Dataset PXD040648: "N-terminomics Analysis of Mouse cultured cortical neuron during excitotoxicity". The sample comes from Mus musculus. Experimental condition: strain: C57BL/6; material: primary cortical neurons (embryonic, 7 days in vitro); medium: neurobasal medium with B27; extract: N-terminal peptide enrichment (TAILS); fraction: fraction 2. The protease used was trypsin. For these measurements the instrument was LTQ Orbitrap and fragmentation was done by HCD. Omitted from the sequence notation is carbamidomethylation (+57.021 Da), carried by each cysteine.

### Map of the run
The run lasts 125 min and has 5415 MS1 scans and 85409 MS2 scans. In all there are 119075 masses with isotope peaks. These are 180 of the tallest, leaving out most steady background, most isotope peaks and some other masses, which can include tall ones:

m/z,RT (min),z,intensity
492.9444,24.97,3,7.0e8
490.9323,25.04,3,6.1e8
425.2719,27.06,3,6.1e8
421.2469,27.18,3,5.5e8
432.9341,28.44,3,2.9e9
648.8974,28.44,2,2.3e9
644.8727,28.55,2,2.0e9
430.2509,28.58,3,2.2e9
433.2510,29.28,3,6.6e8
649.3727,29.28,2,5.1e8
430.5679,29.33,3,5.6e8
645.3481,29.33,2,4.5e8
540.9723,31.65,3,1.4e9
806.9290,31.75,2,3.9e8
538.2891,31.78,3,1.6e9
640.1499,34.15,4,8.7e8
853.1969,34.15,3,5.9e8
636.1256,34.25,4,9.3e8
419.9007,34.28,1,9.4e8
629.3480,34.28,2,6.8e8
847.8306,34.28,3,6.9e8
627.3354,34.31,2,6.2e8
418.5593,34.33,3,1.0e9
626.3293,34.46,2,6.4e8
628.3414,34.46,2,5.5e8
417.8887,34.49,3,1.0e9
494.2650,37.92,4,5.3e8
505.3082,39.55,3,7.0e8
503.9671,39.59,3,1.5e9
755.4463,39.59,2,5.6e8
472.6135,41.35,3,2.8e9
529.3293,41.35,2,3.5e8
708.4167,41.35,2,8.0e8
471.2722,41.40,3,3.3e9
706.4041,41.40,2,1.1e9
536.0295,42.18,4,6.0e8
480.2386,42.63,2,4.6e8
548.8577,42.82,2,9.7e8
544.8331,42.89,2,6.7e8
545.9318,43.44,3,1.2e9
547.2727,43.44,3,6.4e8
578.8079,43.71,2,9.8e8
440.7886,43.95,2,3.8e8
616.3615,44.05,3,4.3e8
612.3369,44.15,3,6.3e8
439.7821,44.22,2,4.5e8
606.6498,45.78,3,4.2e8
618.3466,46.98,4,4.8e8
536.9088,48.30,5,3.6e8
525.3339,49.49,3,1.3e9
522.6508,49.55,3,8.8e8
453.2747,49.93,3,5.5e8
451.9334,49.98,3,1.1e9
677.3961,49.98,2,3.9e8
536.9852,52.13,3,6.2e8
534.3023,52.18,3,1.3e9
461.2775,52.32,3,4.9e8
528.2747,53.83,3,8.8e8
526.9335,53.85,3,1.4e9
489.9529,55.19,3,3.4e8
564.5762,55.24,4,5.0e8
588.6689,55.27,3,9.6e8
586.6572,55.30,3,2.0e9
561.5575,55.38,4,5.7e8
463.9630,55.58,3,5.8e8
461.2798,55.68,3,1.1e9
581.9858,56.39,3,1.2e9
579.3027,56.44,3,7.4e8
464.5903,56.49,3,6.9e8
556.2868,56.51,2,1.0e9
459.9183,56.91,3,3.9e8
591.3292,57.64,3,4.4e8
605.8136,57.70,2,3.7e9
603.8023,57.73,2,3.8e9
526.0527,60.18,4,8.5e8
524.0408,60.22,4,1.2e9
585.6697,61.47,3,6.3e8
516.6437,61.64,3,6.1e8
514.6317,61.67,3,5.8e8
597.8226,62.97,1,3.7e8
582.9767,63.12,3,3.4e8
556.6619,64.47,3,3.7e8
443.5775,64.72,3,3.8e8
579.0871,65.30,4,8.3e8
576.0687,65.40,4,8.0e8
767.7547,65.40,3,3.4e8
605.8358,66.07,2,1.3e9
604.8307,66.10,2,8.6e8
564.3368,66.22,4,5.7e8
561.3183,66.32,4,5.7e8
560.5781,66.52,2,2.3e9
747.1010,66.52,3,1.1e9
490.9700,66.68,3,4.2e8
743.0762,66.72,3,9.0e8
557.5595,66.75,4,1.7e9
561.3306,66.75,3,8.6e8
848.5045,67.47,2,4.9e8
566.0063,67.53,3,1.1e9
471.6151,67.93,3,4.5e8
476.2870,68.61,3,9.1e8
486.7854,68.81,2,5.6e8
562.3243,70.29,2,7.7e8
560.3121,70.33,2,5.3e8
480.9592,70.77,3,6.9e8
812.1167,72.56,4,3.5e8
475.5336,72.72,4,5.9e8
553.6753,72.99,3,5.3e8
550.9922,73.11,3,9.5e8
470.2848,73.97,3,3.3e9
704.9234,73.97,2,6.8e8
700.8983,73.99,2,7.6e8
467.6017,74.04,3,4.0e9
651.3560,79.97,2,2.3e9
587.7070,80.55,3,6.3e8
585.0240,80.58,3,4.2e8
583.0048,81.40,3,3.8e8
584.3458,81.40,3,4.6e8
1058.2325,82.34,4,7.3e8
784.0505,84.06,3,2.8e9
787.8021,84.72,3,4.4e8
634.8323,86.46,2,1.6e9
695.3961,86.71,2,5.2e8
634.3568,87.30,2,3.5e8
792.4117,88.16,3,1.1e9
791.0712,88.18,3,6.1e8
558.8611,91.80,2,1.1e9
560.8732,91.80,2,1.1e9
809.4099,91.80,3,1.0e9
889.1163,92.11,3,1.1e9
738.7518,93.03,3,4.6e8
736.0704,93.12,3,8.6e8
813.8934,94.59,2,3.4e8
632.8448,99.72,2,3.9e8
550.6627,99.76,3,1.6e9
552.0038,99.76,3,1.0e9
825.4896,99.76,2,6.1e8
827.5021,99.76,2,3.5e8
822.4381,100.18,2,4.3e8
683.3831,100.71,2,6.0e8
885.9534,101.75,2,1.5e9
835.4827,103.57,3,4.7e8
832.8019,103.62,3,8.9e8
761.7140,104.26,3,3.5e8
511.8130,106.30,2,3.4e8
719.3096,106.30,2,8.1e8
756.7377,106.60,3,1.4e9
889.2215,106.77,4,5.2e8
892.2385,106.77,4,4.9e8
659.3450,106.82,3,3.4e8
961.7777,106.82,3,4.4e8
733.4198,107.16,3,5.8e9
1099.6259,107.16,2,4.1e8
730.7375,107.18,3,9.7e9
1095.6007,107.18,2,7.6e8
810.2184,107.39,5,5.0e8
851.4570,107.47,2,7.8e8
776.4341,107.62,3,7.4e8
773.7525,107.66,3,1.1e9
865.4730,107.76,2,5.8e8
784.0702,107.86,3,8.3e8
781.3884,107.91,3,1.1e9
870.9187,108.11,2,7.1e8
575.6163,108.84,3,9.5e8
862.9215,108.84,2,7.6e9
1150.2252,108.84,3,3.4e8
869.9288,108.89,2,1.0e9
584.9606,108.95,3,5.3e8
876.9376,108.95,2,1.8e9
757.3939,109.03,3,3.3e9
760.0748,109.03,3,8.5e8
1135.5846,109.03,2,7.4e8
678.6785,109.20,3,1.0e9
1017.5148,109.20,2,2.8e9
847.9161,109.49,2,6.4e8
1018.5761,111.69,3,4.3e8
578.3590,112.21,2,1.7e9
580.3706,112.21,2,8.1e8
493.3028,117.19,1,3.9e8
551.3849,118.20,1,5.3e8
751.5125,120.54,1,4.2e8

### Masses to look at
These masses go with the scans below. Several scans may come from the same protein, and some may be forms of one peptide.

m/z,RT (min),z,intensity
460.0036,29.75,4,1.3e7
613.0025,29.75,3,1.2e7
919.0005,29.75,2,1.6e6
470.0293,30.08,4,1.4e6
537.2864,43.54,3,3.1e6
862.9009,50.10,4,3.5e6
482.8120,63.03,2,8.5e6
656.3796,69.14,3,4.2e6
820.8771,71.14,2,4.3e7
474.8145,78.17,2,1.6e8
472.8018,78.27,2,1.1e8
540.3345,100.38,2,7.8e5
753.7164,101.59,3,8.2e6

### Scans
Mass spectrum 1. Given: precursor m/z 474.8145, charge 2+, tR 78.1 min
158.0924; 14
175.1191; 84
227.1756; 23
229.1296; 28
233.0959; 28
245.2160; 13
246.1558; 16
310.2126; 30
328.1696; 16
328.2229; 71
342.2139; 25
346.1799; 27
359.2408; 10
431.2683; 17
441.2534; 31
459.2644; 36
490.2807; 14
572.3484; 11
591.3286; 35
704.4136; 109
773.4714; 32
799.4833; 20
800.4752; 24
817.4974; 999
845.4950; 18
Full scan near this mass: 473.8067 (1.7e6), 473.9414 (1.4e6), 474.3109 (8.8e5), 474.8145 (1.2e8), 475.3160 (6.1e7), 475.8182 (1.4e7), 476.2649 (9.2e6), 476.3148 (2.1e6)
Proposed peptide: (+32.06)-VLLTMIAR (prob. 90%)
From: Vesicle-trafficking protein SEC22b (Sec22b, O08547)
Labelled peaks:
158.0924; 14 [y1-NH3]
175.1191; 84 [y1]
227.1756; 23 [int(LL)]
229.1296; 28 [y2-NH3]
233.0959; 28 [int(TM)]
245.2160; 13 [b2]
246.1558; 16 [y2]
310.2126; 30 [int(LLT-H2O)]
328.1696; 16 [int(LTM-H2O)]
328.2229; 71 [int(LLT)]
342.2139; 25 [y3-NH3]
346.1799; 27 [int(LTM)]
359.2408; 10 [y3]
431.2683; 17 [?]
441.2534; 31 [?]
459.2644; 36 [int(LLTM)]
490.2807; 14 [y4]
572.3484; 11 [?]
591.3286; 35 [y5]
704.4136; 109 [y6]
773.4714; 32 [?]
799.4833; 20 [y7-H2O]
800.4752; 24 [y7-NH3]
817.4974; 999 [y7]
845.4950; 18 [?]

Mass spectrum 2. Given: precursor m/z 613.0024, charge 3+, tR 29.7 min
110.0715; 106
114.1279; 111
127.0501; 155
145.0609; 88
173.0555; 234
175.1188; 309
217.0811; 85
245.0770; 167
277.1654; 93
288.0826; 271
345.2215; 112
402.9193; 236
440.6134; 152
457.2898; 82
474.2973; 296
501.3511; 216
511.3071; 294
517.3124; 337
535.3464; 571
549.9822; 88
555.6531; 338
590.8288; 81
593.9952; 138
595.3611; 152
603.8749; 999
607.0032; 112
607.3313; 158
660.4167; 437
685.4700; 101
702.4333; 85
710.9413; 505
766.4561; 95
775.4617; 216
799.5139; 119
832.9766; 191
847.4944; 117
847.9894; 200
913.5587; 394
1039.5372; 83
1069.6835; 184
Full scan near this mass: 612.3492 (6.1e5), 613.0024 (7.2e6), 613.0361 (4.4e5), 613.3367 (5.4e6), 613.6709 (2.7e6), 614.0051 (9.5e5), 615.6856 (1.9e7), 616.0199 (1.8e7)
Proposed peptide: GDDETLHK(+28.03)NNALK(+28.03)VAR (prob. 90%)
From: Myosin-10 (Myh10, Q61879)
Labelled peaks:
110.0715; 106 [imm(H)]
114.1279; 111 [?]
127.0501; 155 [?]
145.0609; 88 [a2]
173.0555; 234 [b2]
175.1188; 309 [y1]
217.0811; 85 [int(DE-CO)]
245.0770; 167 [int(DE)]
277.1654; 93 [?]
288.0826; 271 [b3]
345.2215; 112 [y3]
402.9193; 236 [?]
440.6134; 152 [?]
457.2898; 82 [?]
474.2973; 296 [?]
501.3511; 216 [y4]
511.3071; 294 [?]
517.3124; 337 [y13+++]
535.3464; 571 [y9++]
549.9822; 88 [?]
555.6531; 338 [y14+++]
590.8288; 81 [?]
593.9952; 138 [y15+++]
595.3611; 152 [y10-NH3++]
603.8749; 999 [y10++]
607.0032; 112 [prec-H2O+++]
607.3313; 158 [prec-NH3+++]
660.4167; 437 [y11++]
685.4700; 101 [y6]
702.4333; 85 [y12-NH3++]
710.9413; 505 [y12++]
766.4561; 95 [y13-H2O++]
775.4617; 216 [y13++]
799.5139; 119 [y7]
832.9766; 191 [y14++]
847.4944; 117 [?]
847.9894; 200 [?]
913.5587; 394 [y8]
1039.5372; 83 [?]
1069.6835; 184 [y9]

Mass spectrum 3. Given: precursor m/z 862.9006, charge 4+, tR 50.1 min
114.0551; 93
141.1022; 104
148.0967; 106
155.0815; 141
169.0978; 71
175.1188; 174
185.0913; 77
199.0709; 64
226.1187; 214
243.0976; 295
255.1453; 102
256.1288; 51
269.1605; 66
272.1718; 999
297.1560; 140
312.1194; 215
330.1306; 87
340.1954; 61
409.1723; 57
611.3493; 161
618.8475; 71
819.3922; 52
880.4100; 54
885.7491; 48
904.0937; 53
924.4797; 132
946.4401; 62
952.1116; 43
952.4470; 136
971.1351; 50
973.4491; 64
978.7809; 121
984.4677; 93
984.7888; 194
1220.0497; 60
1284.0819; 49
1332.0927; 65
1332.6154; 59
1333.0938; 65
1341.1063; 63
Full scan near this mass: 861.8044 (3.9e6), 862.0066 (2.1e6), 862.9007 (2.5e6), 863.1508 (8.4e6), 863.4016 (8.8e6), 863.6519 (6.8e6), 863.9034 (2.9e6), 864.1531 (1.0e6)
Proposed peptide: (+42.01)-AESPAPGAAAESCGEEQERGGERRPSEPLEPR (prob. 90%)
From: Isoform 2 of Protein RUFY3 (Rufy3, Q9D394-2) (or a close relative)
Labelled peaks:
114.0551; 93 [b1]
141.1022; 104 [int(PA-CO)]
148.0967; 106 [?]
155.0815; 141 [int(PG)]
169.0978; 71 [int(PA)]
175.1188; 174 [y1]
185.0913; 77 [int(SP)]
199.0709; 64 [?]
226.1187; 214 [int(APG)]
243.0976; 295 [b2]
255.1453; 102 [y2-NH3]
256.1288; 51 [int(SPA)]
269.1605; 66 [?]
272.1718; 999 [y2]
297.1560; 140 [int(APGA)]
312.1194; 215 [b3-H2O]
330.1306; 87 [b3]
340.1954; 61 [?]
409.1723; 57 [b4-H2O]
611.3493; 161 [y5]
618.8475; 71 [y10++]
819.3922; 52 [?]
880.4100; 54 [?]
885.7491; 48 [y23+++]
904.0937; 53 [?]
924.4797; 132 [y8]
946.4401; 62 [?]
952.1116; 43 [y26+++]
952.4470; 136 [y26+++ isotope]
971.1351; 50 [?]
973.4491; 64 [?]
978.7809; 121 [?]
984.4677; 93 [y27+++]
984.7888; 194 [?]
1220.0497; 60 [?]
1284.0819; 49 [y22-NH3++]
1332.0927; 65 [?]
1332.6154; 59 [?]
1333.0938; 65 [?]
1341.1063; 63 [?]

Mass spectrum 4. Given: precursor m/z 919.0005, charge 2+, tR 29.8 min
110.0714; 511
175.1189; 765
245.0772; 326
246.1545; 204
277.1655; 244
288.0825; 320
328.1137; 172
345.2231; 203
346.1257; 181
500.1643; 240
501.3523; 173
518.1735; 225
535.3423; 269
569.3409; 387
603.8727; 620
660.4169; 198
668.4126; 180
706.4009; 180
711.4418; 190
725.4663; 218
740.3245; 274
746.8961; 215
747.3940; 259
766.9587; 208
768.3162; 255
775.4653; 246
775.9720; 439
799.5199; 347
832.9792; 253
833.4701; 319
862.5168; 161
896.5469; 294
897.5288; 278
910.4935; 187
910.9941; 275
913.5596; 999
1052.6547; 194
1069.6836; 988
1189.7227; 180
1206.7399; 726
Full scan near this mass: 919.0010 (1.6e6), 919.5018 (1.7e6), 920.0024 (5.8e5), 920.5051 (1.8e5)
Same neutral mass as scan 2, in a different charge state and at about the same time. The peaks in common include scan 2's y7, y8, y9, y9++, y10++, y11++, y13++ and y14++.
Proposed peptide: GDDETLHK(+28.03)NNALK(+28.03)VAR (prob. 90%)
From: Myosin-10 (Myh10, Q61879)
Labelled peaks:
110.0714; 511 [imm(H)]
175.1189; 765 [y1]
245.0772; 326 [int(DE)]
246.1545; 204 [y2]
277.1655; 244 [?]
288.0825; 320 [b3]
328.1137; 172 [int(DET-H2O)]
345.2231; 203 [y3]
346.1257; 181 [int(DET)]
500.1643; 240 [b5-H2O]
501.3523; 173 [y4]
518.1735; 225 [b5]
535.3423; 269 [y9++]
569.3409; 387 [?]
603.8727; 620 [y10++]
660.4169; 198 [y11++]
668.4126; 180 [?]
706.4009; 180 [?]
711.4418; 190 [?]
725.4663; 218 [?]
740.3245; 274 [a7]
746.8961; 215 [b13++]
747.3940; 259 [b13++ isotope]
766.9587; 208 [y13-NH3++]
768.3162; 255 [b7]
775.4653; 246 [y13++]
775.9720; 439 [y13++ isotope]
799.5199; 347 [y7]
832.9792; 253 [y14++]
833.4701; 319 [?]
862.5168; 161 [?]
896.5469; 294 [y8-NH3]
897.5288; 278 [?]
910.4935; 187 [prec-NH3++]
910.9941; 275 [prec-NH3++ isotope]
913.5596; 999 [y8]
1052.6547; 194 [y9-NH3]
1069.6836; 988 [y9]
1189.7227; 180 [y10-NH3]
1206.7399; 726 [y10]

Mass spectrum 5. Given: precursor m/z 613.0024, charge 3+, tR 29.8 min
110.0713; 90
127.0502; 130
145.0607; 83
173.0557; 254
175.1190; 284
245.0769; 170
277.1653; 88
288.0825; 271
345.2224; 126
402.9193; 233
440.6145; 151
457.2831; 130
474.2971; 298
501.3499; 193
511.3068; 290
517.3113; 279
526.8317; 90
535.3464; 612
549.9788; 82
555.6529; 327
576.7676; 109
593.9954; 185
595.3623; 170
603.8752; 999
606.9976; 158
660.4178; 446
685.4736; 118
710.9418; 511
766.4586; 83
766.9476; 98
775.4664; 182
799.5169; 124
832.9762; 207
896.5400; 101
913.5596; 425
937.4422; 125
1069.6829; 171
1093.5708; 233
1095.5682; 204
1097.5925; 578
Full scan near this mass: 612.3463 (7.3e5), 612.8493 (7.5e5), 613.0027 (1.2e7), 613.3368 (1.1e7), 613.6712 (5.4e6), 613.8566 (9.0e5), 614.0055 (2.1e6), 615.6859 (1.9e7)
The same precursor as scan 2 and at about the same time. Recurring here: that scan's y10++, y11++, y12++, y13++, y13+++, y14++, y14+++ and y15+++.
Proposed peptide: GDDETLHK(+28.03)NNALK(+28.03)VAR (prob. 90%)
From: Myosin-10 (Myh10, Q61879)
Labelled peaks:
110.0713; 90 [imm(H)]
127.0502; 130 [?]
145.0607; 83 [a2]
173.0557; 254 [b2]
175.1190; 284 [y1]
245.0769; 170 [int(DE)]
277.1653; 88 [?]
288.0825; 271 [b3]
345.2224; 126 [y3]
402.9193; 233 [?]
440.6145; 151 [?]
457.2831; 130 [y8++]
474.2971; 298 [?]
501.3499; 193 [y4]
511.3068; 290 [?]
517.3113; 279 [y13+++]
526.8317; 90 [y9-NH3++]
535.3464; 612 [y9++]
549.9788; 82 [?]
555.6529; 327 [y14+++]
576.7676; 109 [b10++]
593.9954; 185 [y15+++]
595.3623; 170 [y10-NH3++]
603.8752; 999 [y10++]
606.9976; 158 [prec-H2O+++]
660.4178; 446 [y11++]
685.4736; 118 [y6]
710.9418; 511 [y12++]
766.4586; 83 [y13-H2O++]
766.9476; 98 [y13-NH3++]
775.4664; 182 [y13++]
799.5169; 124 [y7]
832.9762; 207 [y14++]
896.5400; 101 [y8-NH3]
913.5596; 425 [y8]
937.4422; 125 [?]
1069.6829; 171 [y9]
1093.5708; 233 [?]
1095.5682; 204 [?]
1097.5925; 578 [?]

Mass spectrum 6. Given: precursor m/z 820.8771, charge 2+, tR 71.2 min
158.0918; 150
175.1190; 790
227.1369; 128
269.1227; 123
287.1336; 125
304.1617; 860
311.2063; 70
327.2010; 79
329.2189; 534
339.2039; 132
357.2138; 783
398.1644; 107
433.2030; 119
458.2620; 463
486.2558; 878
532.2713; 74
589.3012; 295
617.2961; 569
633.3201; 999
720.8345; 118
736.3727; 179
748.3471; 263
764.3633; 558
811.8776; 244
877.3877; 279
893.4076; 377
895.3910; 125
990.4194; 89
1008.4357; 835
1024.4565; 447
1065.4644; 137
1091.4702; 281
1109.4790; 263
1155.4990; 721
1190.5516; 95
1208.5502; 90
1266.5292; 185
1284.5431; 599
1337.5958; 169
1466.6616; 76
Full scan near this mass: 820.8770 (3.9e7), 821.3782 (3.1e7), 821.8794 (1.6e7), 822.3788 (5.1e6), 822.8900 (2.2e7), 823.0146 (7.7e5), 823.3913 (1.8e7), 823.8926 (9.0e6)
Proposed peptide: unidentified

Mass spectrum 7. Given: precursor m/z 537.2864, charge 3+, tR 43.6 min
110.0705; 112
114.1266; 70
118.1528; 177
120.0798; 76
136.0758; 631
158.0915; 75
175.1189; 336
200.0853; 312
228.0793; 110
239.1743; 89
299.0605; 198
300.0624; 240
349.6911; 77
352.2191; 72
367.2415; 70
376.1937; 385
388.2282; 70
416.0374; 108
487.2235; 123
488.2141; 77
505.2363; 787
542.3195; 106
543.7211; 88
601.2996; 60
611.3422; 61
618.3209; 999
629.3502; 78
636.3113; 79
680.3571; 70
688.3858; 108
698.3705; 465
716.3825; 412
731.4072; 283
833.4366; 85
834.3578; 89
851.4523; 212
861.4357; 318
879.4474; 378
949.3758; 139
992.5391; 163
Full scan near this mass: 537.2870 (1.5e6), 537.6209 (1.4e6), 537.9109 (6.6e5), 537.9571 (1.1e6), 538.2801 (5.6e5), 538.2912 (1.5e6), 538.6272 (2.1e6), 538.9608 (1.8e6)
Proposed peptide: (+28.03)-VK(+28.03)EESSYLLESNR (prob. 90%)
From: Isoform 2 of Protein RUFY3 (Rufy3, Q9D394-2) (or a close relative)
Labelled peaks:
110.0705; 112 [?]
114.1266; 70 [?]
118.1528; 177 [?]
120.0798; 76 [?]
136.0758; 631 [imm(Y)]
158.0915; 75 [y1-NH3]
175.1189; 336 [y1]
200.0853; 312 [?]
228.0793; 110 [?]
239.1743; 89 [?]
299.0605; 198 [?]
300.0624; 240 [?]
349.6911; 77 [b6-H2O++]
352.2191; 72 [?]
367.2415; 70 [?]
376.1937; 385 [y3]
388.2282; 70 [?]
416.0374; 108 [?]
487.2235; 123 [y4-H2O]
488.2141; 77 [y4-NH3]
505.2363; 787 [y4]
542.3195; 106 [b4]
543.7211; 88 [?]
601.2996; 60 [y5-NH3]
611.3422; 61 [b5-H2O]
618.3209; 999 [y5]
629.3502; 78 [b5]
636.3113; 79 [?]
680.3571; 70 [?]
688.3858; 108 [a6]
698.3705; 465 [b6-H2O]
716.3825; 412 [b6]
731.4072; 283 [y6]
833.4366; 85 [?]
834.3578; 89 [?]
851.4523; 212 [a7]
861.4357; 318 [b7-H2O]
879.4474; 378 [b7]
949.3758; 139 [?]
992.5391; 163 [b8]

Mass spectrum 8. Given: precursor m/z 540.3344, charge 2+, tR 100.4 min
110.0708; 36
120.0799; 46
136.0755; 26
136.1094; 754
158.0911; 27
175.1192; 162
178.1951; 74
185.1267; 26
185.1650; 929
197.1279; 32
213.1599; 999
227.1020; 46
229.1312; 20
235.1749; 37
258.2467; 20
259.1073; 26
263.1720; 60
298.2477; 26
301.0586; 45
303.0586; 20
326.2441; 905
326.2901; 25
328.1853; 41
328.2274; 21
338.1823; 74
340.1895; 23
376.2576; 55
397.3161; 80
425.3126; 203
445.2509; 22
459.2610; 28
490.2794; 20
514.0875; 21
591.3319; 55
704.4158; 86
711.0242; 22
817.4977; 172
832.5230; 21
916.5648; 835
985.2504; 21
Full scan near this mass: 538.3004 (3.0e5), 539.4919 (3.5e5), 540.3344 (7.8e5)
Compared with scan 1, this peptide measures about 131.04 Da heavier. Shared peaks include that scan's y1, y4, y5, y6 and y7. Shifted by that mass: scan 1's b2 to 376.2576 (b3 here).
Proposed peptide: (+32.06)-MVLLTMIAR (prob. 90%)
From: Vesicle-trafficking protein SEC22b (Sec22b, O08547)
Labelled peaks:
110.0708; 36 [?]
120.0799; 46 [?]
136.0755; 26 [?]
136.1094; 754 [a1]
158.0911; 27 [y1-NH3]
175.1192; 162 [y1]
178.1951; 74 [?]
185.1267; 26 [?]
185.1650; 929 [?]
197.1279; 32 [?]
213.1599; 999 [?]
227.1020; 46 [?]
229.1312; 20 [y2-NH3]
235.1749; 37 [a2]
258.2467; 20 [?]
259.1073; 26 [?]
263.1720; 60 [b2]
298.2477; 26 [?]
301.0586; 45 [?]
303.0586; 20 [?]
326.2441; 905 [int(VLL)]
326.2901; 25 [?]
328.1853; 41 [?]
328.2274; 21 [?]
338.1823; 74 [?]
340.1895; 23 [?]
376.2576; 55 [b3]
397.3161; 80 [?]
425.3126; 203 [?]
445.2509; 22 [?]
459.2610; 28 [int(LLTM)]
490.2794; 20 [y4]
514.0875; 21 [?]
591.3319; 55 [y5]
704.4158; 86 [y6]
711.0242; 22 [?]
817.4977; 172 [y7]
832.5230; 21 [?]
916.5648; 835 [y8]
985.2504; 21 [?]

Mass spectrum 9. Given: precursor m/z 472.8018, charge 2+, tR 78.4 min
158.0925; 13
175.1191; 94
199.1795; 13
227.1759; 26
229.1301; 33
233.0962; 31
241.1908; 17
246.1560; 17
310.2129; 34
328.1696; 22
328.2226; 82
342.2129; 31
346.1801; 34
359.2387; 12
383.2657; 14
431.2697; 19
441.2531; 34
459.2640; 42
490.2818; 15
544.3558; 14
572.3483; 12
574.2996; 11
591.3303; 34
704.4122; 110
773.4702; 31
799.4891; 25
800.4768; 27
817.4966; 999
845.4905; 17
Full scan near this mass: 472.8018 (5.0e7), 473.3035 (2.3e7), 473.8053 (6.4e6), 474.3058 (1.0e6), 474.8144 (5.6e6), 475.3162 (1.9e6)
Compared with scan 1, this peptide measures about 4.03 Da lighter. The peaks in common include that scan's y1, y2, y3, y4, y5, y6 and y7. Shifted by that mass: that scan's b2 to 241.1908.
Proposed peptide: (+28.03)-VLLTMIAR (prob. 90%)
From: Vesicle-trafficking protein SEC22b (Sec22b, O08547)
Labelled peaks:
158.0925; 13 [y1-NH3]
175.1191; 94 [y1]
199.1795; 13 [int(LL-CO)]
227.1759; 26 [int(LL)]
229.1301; 33 [y2-NH3]
233.0962; 31 [int(TM)]
241.1908; 17 [b2]
246.1560; 17 [y2]
310.2129; 34 [int(LLT-H2O)]
328.1696; 22 [int(LTM-H2O)]
328.2226; 82 [int(LLT)]
342.2129; 31 [y3-NH3]
346.1801; 34 [int(LTM)]
359.2387; 12 [y3]
383.2657; 14 [?]
431.2697; 19 [?]
441.2531; 34 [?]
459.2640; 42 [int(LLTM)]
490.2818; 15 [y4]
544.3558; 14 [?]
572.3483; 12 [?]
574.2996; 11 [y5-NH3]
591.3303; 34 [y5]
704.4122; 110 [y6]
773.4702; 31 [?]
799.4891; 25 [y7-H2O]
800.4768; 27 [y7-NH3]
817.4966; 999 [y7]
845.4905; 17 [?]

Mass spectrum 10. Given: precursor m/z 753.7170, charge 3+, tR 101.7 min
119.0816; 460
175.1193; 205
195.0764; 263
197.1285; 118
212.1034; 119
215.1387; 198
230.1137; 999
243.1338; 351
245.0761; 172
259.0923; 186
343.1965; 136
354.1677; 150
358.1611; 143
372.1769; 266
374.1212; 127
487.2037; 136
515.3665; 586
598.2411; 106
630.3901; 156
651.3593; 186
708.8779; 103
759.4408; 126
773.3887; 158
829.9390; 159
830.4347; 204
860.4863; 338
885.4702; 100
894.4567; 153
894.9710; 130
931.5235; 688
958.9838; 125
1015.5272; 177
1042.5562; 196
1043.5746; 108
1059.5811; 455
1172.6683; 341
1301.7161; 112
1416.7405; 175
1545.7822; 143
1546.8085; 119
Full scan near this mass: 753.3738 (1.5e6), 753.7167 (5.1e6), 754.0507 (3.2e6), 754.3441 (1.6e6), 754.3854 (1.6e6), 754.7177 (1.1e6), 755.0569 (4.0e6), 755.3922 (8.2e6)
Proposed peptide: TQLEELEDELQATEDAK(+28.03)LR (prob. 85%)
From: Myosin-10 (Myh10, Q61879) (or a close relative)
Labelled peaks:
119.0816; 460 [?]
175.1193; 205 [y1]
195.0764; 263 [?]
197.1285; 118 [?]
212.1034; 119 [b2-H2O]
215.1387; 198 [int(LE-CO)]
230.1137; 999 [b2]
243.1338; 351 [int(LE)]
245.0761; 172 [int(ED)]
259.0923; 186 [int(EE)]
343.1965; 136 [b3]
354.1677; 150 [int(LEE-H2O)]
358.1611; 143 [int(LED)]
372.1769; 266 [int(LEE)]
374.1212; 127 [int(EDE)]
487.2037; 136 [int(ELED)]
515.3665; 586 [y4]
598.2411; 106 [?]
630.3901; 156 [y5]
651.3593; 186 [y11++]
708.8779; 103 [y12++]
759.4408; 126 [y6]
773.3887; 158 [y13++]
829.9390; 159 [y14++]
830.4347; 204 [y14++ isotope]
860.4863; 338 [y7]
885.4702; 100 [?]
894.4567; 153 [y15++]
894.9710; 130 [?]
931.5235; 688 [y8]
958.9838; 125 [y16++]
1015.5272; 177 [y17++]
1042.5562; 196 [y9-NH3]
1043.5746; 108 [?]
1059.5811; 455 [y9]
1172.6683; 341 [y10]
1301.7161; 112 [y11]
1416.7405; 175 [y12]
1545.7822; 143 [y13]
1546.8085; 119 [?]

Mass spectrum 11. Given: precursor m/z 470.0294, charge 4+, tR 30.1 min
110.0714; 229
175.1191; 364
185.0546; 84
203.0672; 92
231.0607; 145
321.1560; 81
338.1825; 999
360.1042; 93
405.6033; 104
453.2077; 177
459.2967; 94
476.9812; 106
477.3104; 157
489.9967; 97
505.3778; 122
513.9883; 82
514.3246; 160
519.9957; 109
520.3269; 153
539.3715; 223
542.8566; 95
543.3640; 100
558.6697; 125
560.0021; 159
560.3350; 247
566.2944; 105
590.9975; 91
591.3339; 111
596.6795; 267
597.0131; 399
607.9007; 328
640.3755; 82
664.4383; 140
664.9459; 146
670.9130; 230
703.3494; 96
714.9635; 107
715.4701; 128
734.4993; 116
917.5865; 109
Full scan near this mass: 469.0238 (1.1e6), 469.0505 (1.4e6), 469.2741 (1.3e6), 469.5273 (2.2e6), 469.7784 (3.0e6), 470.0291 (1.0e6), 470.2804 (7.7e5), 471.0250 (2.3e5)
Proposed peptide: (+32.06)-GDDETLHK(+32.06)NNALK(+32.06)VAR (prob. 90%)
From: Myosin-10 (Myh10, Q61879)
Labelled peaks:
110.0714; 229 [imm(H)]
175.1191; 364 [y1]
185.0546; 84 [?]
203.0672; 92 [?]
231.0607; 145 [?]
321.1560; 81 [?]
338.1825; 999 [?]
360.1042; 93 [int(DDE)]
405.6033; 104 [y10+++]
453.2077; 177 [?]
459.2967; 94 [y8++]
476.9812; 106 [y12+++]
477.3104; 157 [?]
489.9967; 97 [?]
505.3778; 122 [y4]
513.9883; 82 [?]
514.3246; 160 [?]
519.9957; 109 [y13+++]
520.3269; 153 [y13+++ isotope]
539.3715; 223 [y9++]
542.8566; 95 [?]
543.3640; 100 [?]
558.6697; 125 [?]
560.0021; 159 [?]
560.3350; 247 [?]
566.2944; 105 [?]
590.9975; 91 [?]
591.3339; 111 [?]
596.6795; 267 [y15+++]
597.0131; 399 [y15+++ isotope]
607.9007; 328 [y10++]
640.3755; 82 [?]
664.4383; 140 [y11++]
664.9459; 146 [y11++ isotope]
670.9130; 230 [?]
703.3494; 96 [?]
714.9635; 107 [y12++]
715.4701; 128 [y12++ isotope]
734.4993; 116 [?]
917.5865; 109 [y8]

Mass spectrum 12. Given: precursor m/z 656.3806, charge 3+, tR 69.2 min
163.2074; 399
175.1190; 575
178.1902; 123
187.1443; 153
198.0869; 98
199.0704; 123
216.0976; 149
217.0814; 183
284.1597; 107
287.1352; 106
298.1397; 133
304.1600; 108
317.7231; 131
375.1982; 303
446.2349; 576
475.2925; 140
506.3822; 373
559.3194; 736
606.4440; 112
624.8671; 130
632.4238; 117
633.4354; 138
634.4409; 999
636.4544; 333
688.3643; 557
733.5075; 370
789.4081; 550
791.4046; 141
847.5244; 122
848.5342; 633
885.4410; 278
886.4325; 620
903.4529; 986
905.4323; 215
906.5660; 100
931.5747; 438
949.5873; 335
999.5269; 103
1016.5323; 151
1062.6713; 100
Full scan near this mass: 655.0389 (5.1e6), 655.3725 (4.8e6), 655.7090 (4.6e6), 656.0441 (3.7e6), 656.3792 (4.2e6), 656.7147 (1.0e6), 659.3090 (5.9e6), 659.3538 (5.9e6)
Proposed peptide: (+32.06)-K(+32.06)TTLQVDTLNTELAAER (prob. 90%)
From: Myosin-10 (Myh10, Q61879)
Labelled peaks:
163.2074; 399 [?]
175.1190; 575 [y1]
178.1902; 123 [?]
187.1443; 153 [?]
198.0869; 98 [int(NT-H2O)]
199.0704; 123 [int(DT-H2O)]
216.0976; 149 [int(NT)]
217.0814; 183 [int(DT)]
284.1597; 107 [?]
287.1352; 106 [y2-NH3]
298.1397; 133 [?]
304.1600; 108 [y2]
317.7231; 131 [?]
375.1982; 303 [y3]
446.2349; 576 [y4]
475.2925; 140 [?]
506.3822; 373 [?]
559.3194; 736 [y5]
606.4440; 112 [?]
624.8671; 130 [?]
632.4238; 117 [?]
633.4354; 138 [?]
634.4409; 999 [?]
636.4544; 333 [b5]
688.3643; 557 [y6]
733.5075; 370 [?]
789.4081; 550 [y7]
791.4046; 141 [?]
847.5244; 122 [?]
848.5342; 633 [?]
885.4410; 278 [y8-H2O]
886.4325; 620 [y8-NH3]
903.4529; 986 [y8]
905.4323; 215 [?]
906.5660; 100 [?]
931.5747; 438 [?]
949.5873; 335 [?]
999.5269; 103 [?]
1016.5323; 151 [y9]
1062.6713; 100 [?]

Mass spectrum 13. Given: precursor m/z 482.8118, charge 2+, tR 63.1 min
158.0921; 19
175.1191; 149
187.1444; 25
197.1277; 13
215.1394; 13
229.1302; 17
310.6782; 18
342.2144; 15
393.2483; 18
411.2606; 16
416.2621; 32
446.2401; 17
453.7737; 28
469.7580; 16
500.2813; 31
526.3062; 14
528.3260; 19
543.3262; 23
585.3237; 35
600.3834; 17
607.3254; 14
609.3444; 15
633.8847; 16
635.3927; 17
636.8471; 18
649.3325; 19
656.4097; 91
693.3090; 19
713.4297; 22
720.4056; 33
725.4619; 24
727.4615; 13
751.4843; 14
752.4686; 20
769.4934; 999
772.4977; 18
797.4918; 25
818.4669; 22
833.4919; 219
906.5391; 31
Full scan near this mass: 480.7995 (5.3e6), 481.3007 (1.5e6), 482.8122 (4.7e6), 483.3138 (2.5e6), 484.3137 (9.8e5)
Compared with scan 1, the neutral mass is about 15.99 Da heavier. Recurring here: scan 1's y1. Moved by the same mass: that scan's y5 to 607.3254, y6 to 720.4056, y7 to 833.4919.
Proposed peptide: (+32.06)-VLLTM(+15.99)IAR (prob. 90%)
From: Vesicle-trafficking protein SEC22b (Sec22b, O08547)
Labelled peaks:
158.0921; 19 [y1-NH3]
175.1191; 149 [y1]
187.1444; 25 [?]
197.1277; 13 [?]
215.1394; 13 [?]
229.1302; 17 [y2-NH3]
310.6782; 18 [?]
342.2144; 15 [y3-NH3]
393.2483; 18 [?]
411.2606; 16 [?]
416.2621; 32 [?]
446.2401; 17 [?]
453.7737; 28 [?]
469.7580; 16 [?]
500.2813; 31 [?]
526.3062; 14 [?]
528.3260; 19 [?]
543.3262; 23 [y5-CH4SO]
585.3237; 35 [?]
600.3834; 17 [?]
607.3254; 14 [y5]
609.3444; 15 [?]
633.8847; 16 [?]
635.3927; 17 [?]
636.8471; 18 [?]
649.3325; 19 [?]
656.4097; 91 [y6-CH4SO]
693.3090; 19 [?]
713.4297; 22 [?]
720.4056; 33 [y6]
725.4619; 24 [?]
727.4615; 13 [?]
751.4843; 14 [?]
752.4686; 20 [?]
769.4934; 999 [y7-CH4SO]
772.4977; 18 [b7-H2O]
797.4918; 25 [?]
818.4669; 22 [?]
833.4919; 219 [y7]
906.5391; 31 [?]

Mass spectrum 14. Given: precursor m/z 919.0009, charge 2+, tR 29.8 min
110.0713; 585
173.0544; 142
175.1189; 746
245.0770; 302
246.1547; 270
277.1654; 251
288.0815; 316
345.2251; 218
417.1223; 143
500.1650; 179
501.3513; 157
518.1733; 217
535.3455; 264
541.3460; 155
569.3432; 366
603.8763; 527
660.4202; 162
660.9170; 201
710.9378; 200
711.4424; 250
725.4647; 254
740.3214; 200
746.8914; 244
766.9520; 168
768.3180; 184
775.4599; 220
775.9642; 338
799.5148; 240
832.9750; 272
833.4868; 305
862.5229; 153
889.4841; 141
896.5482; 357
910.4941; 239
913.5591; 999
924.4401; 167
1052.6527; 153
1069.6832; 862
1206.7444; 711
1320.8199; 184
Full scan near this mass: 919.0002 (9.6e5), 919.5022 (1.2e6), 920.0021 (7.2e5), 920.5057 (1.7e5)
Same precursor as scan 4 and at about the same time. The peaks in common include that scan's y8, y9, y9++, y10, y10++, y11++, y13++ and y14++.
Proposed peptide: GDDETLHK(+28.03)NNALK(+28.03)VAR (prob. 90%)
From: Myosin-10 (Myh10, Q61879)
Labelled peaks:
110.0713; 585 [imm(H)]
173.0544; 142 [b2]
175.1189; 746 [y1]
245.0770; 302 [int(DE)]
246.1547; 270 [y2]
277.1654; 251 [?]
288.0815; 316 [b3]
345.2251; 218 [y3]
417.1223; 143 [b4]
500.1650; 179 [b5-H2O]
501.3513; 157 [y4]
518.1733; 217 [b5]
535.3455; 264 [y9++]
541.3460; 155 [?]
569.3432; 366 [?]
603.8763; 527 [y10++]
660.4202; 162 [y11++]
660.9170; 201 [y11++ isotope]
710.9378; 200 [y12++]
711.4424; 250 [y12++ isotope]
725.4647; 254 [?]
740.3214; 200 [a7]
746.8914; 244 [b13++]
766.9520; 168 [y13-NH3++]
768.3180; 184 [b7]
775.4599; 220 [y13++]
775.9642; 338 [y13++ isotope]
799.5148; 240 [y7]
832.9750; 272 [y14++]
833.4868; 305 [?]
862.5229; 153 [?]
889.4841; 141 [?]
896.5482; 357 [?]
910.4941; 239 [prec-NH3++]
913.5591; 999 [y8]
924.4401; 167 [b8]
1052.6527; 153 [y9-NH3]
1069.6832; 862 [y9]
1206.7444; 711 [y10]
1320.8199; 184 [?]

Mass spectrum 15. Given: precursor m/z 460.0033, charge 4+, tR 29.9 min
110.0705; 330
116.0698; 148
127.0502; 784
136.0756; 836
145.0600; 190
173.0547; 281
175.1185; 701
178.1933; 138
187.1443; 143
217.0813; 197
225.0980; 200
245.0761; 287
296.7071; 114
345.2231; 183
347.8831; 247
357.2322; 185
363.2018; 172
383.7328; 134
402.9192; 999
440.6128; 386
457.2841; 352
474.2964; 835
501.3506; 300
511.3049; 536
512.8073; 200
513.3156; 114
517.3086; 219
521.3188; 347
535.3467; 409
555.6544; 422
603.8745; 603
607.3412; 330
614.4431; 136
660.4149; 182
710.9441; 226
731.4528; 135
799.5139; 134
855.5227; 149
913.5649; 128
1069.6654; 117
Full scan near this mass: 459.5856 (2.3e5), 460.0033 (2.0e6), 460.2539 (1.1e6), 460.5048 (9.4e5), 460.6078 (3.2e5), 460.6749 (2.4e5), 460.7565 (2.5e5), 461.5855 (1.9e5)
The same neutral mass as scan 2, in a different charge state and at about the same time. Shared peaks include that scan's y8, y9, y9++, y10++, y11++, y12++, y13+++ and y14+++.
Proposed peptide: GDDETLHK(+28.03)NNALK(+28.03)VAR (prob. 90%)
From: Myosin-10 (Myh10, Q61879)
Labelled peaks:
110.0705; 330 [imm(H)]
116.0698; 148 [?]
127.0502; 784 [?]
136.0756; 836 [?]
145.0600; 190 [a2]
173.0547; 281 [b2]
175.1185; 701 [y1]
178.1933; 138 [?]
187.1443; 143 [?]
217.0813; 197 [int(DE-CO)]
225.0980; 200 [?]
245.0761; 287 [int(DE)]
296.7071; 114 [?]
345.2231; 183 [y3]
347.8831; 247 [?]
357.2322; 185 [y9+++]
363.2018; 172 [?]
383.7328; 134 [?]
402.9192; 999 [y10+++]
440.6128; 386 [y11+++]
457.2841; 352 [y8++]
474.2964; 835 [y12+++]
501.3506; 300 [y4]
511.3049; 536 [?]
512.8073; 200 [?]
513.3156; 114 [?]
517.3086; 219 [y13+++]
521.3188; 347 [int(LHK(+28.03)N)]
535.3467; 409 [y9++]
555.6544; 422 [y14+++]
603.8745; 603 [y10++]
607.3412; 330 [?]
614.4431; 136 [y5]
660.4149; 182 [y11++]
710.9441; 226 [y12++]
731.4528; 135 [?]
799.5139; 134 [y7]
855.5227; 149 [?]
913.5649; 128 [y8]
1069.6654; 117 [y9]

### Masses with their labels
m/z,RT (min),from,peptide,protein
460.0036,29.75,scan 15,GDDETLHK(+28.03)NNALK(+28.03)VAR,Myh10
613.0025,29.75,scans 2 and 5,GDDETLHK(+28.03)NNALK(+28.03)VAR,Myh10
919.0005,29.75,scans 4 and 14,GDDETLHK(+28.03)NNALK(+28.03)VAR,Myh10
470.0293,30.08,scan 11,(+32.06)-GDDETLHK(+32.06)NNALK(+32.06)VAR,Myh10
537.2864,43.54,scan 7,(+28.03)-VK(+28.03)EESSYLLESNR,Rufy3 (or a close relative)
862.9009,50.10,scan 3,(+42.01)-AESPAPGAAAESCGEEQERGGERRPSEPLEPR,Rufy3 (or a close relative)
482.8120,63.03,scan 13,(+32.06)-VLLTM(+15.99)IAR,Sec22b
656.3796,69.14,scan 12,(+32.06)-K(+32.06)TTLQVDTLNTELAAER,Myh10
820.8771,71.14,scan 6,not assigned,-
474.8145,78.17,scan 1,(+32.06)-VLLTMIAR,Sec22b
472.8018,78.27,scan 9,(+28.03)-VLLTMIAR,Sec22b
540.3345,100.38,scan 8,(+32.06)-MVLLTMIAR,Sec22b
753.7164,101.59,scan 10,TQLEELEDELQATEDAK(+28.03)LR,Myh10 (or a close relative)

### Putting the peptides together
- Scans 1, 8, 9 and 13: 2 peptides of Vesicle-trafficking protein SEC22b (Sec22b, O08547). These scans cover residues 1-9 of its 215 residues.
- Scans 2, 4, 5, 10, 11, 12, 14 and 15: 3 peptides of Myosin-10 (Myh10, Q61879). These scans cover residues 1099-1114, 1546-1564 and 1761-1777 of its 1976 residues. 1 of the peptides could also come from a close relative.
- Scans 3 and 7: 2 peptides of Isoform 2 of Protein RUFY3 (Rufy3, Q9D394-2). These scans cover residues 2-33 and 366-378 of its 665 residues. Each could also come from a close relative.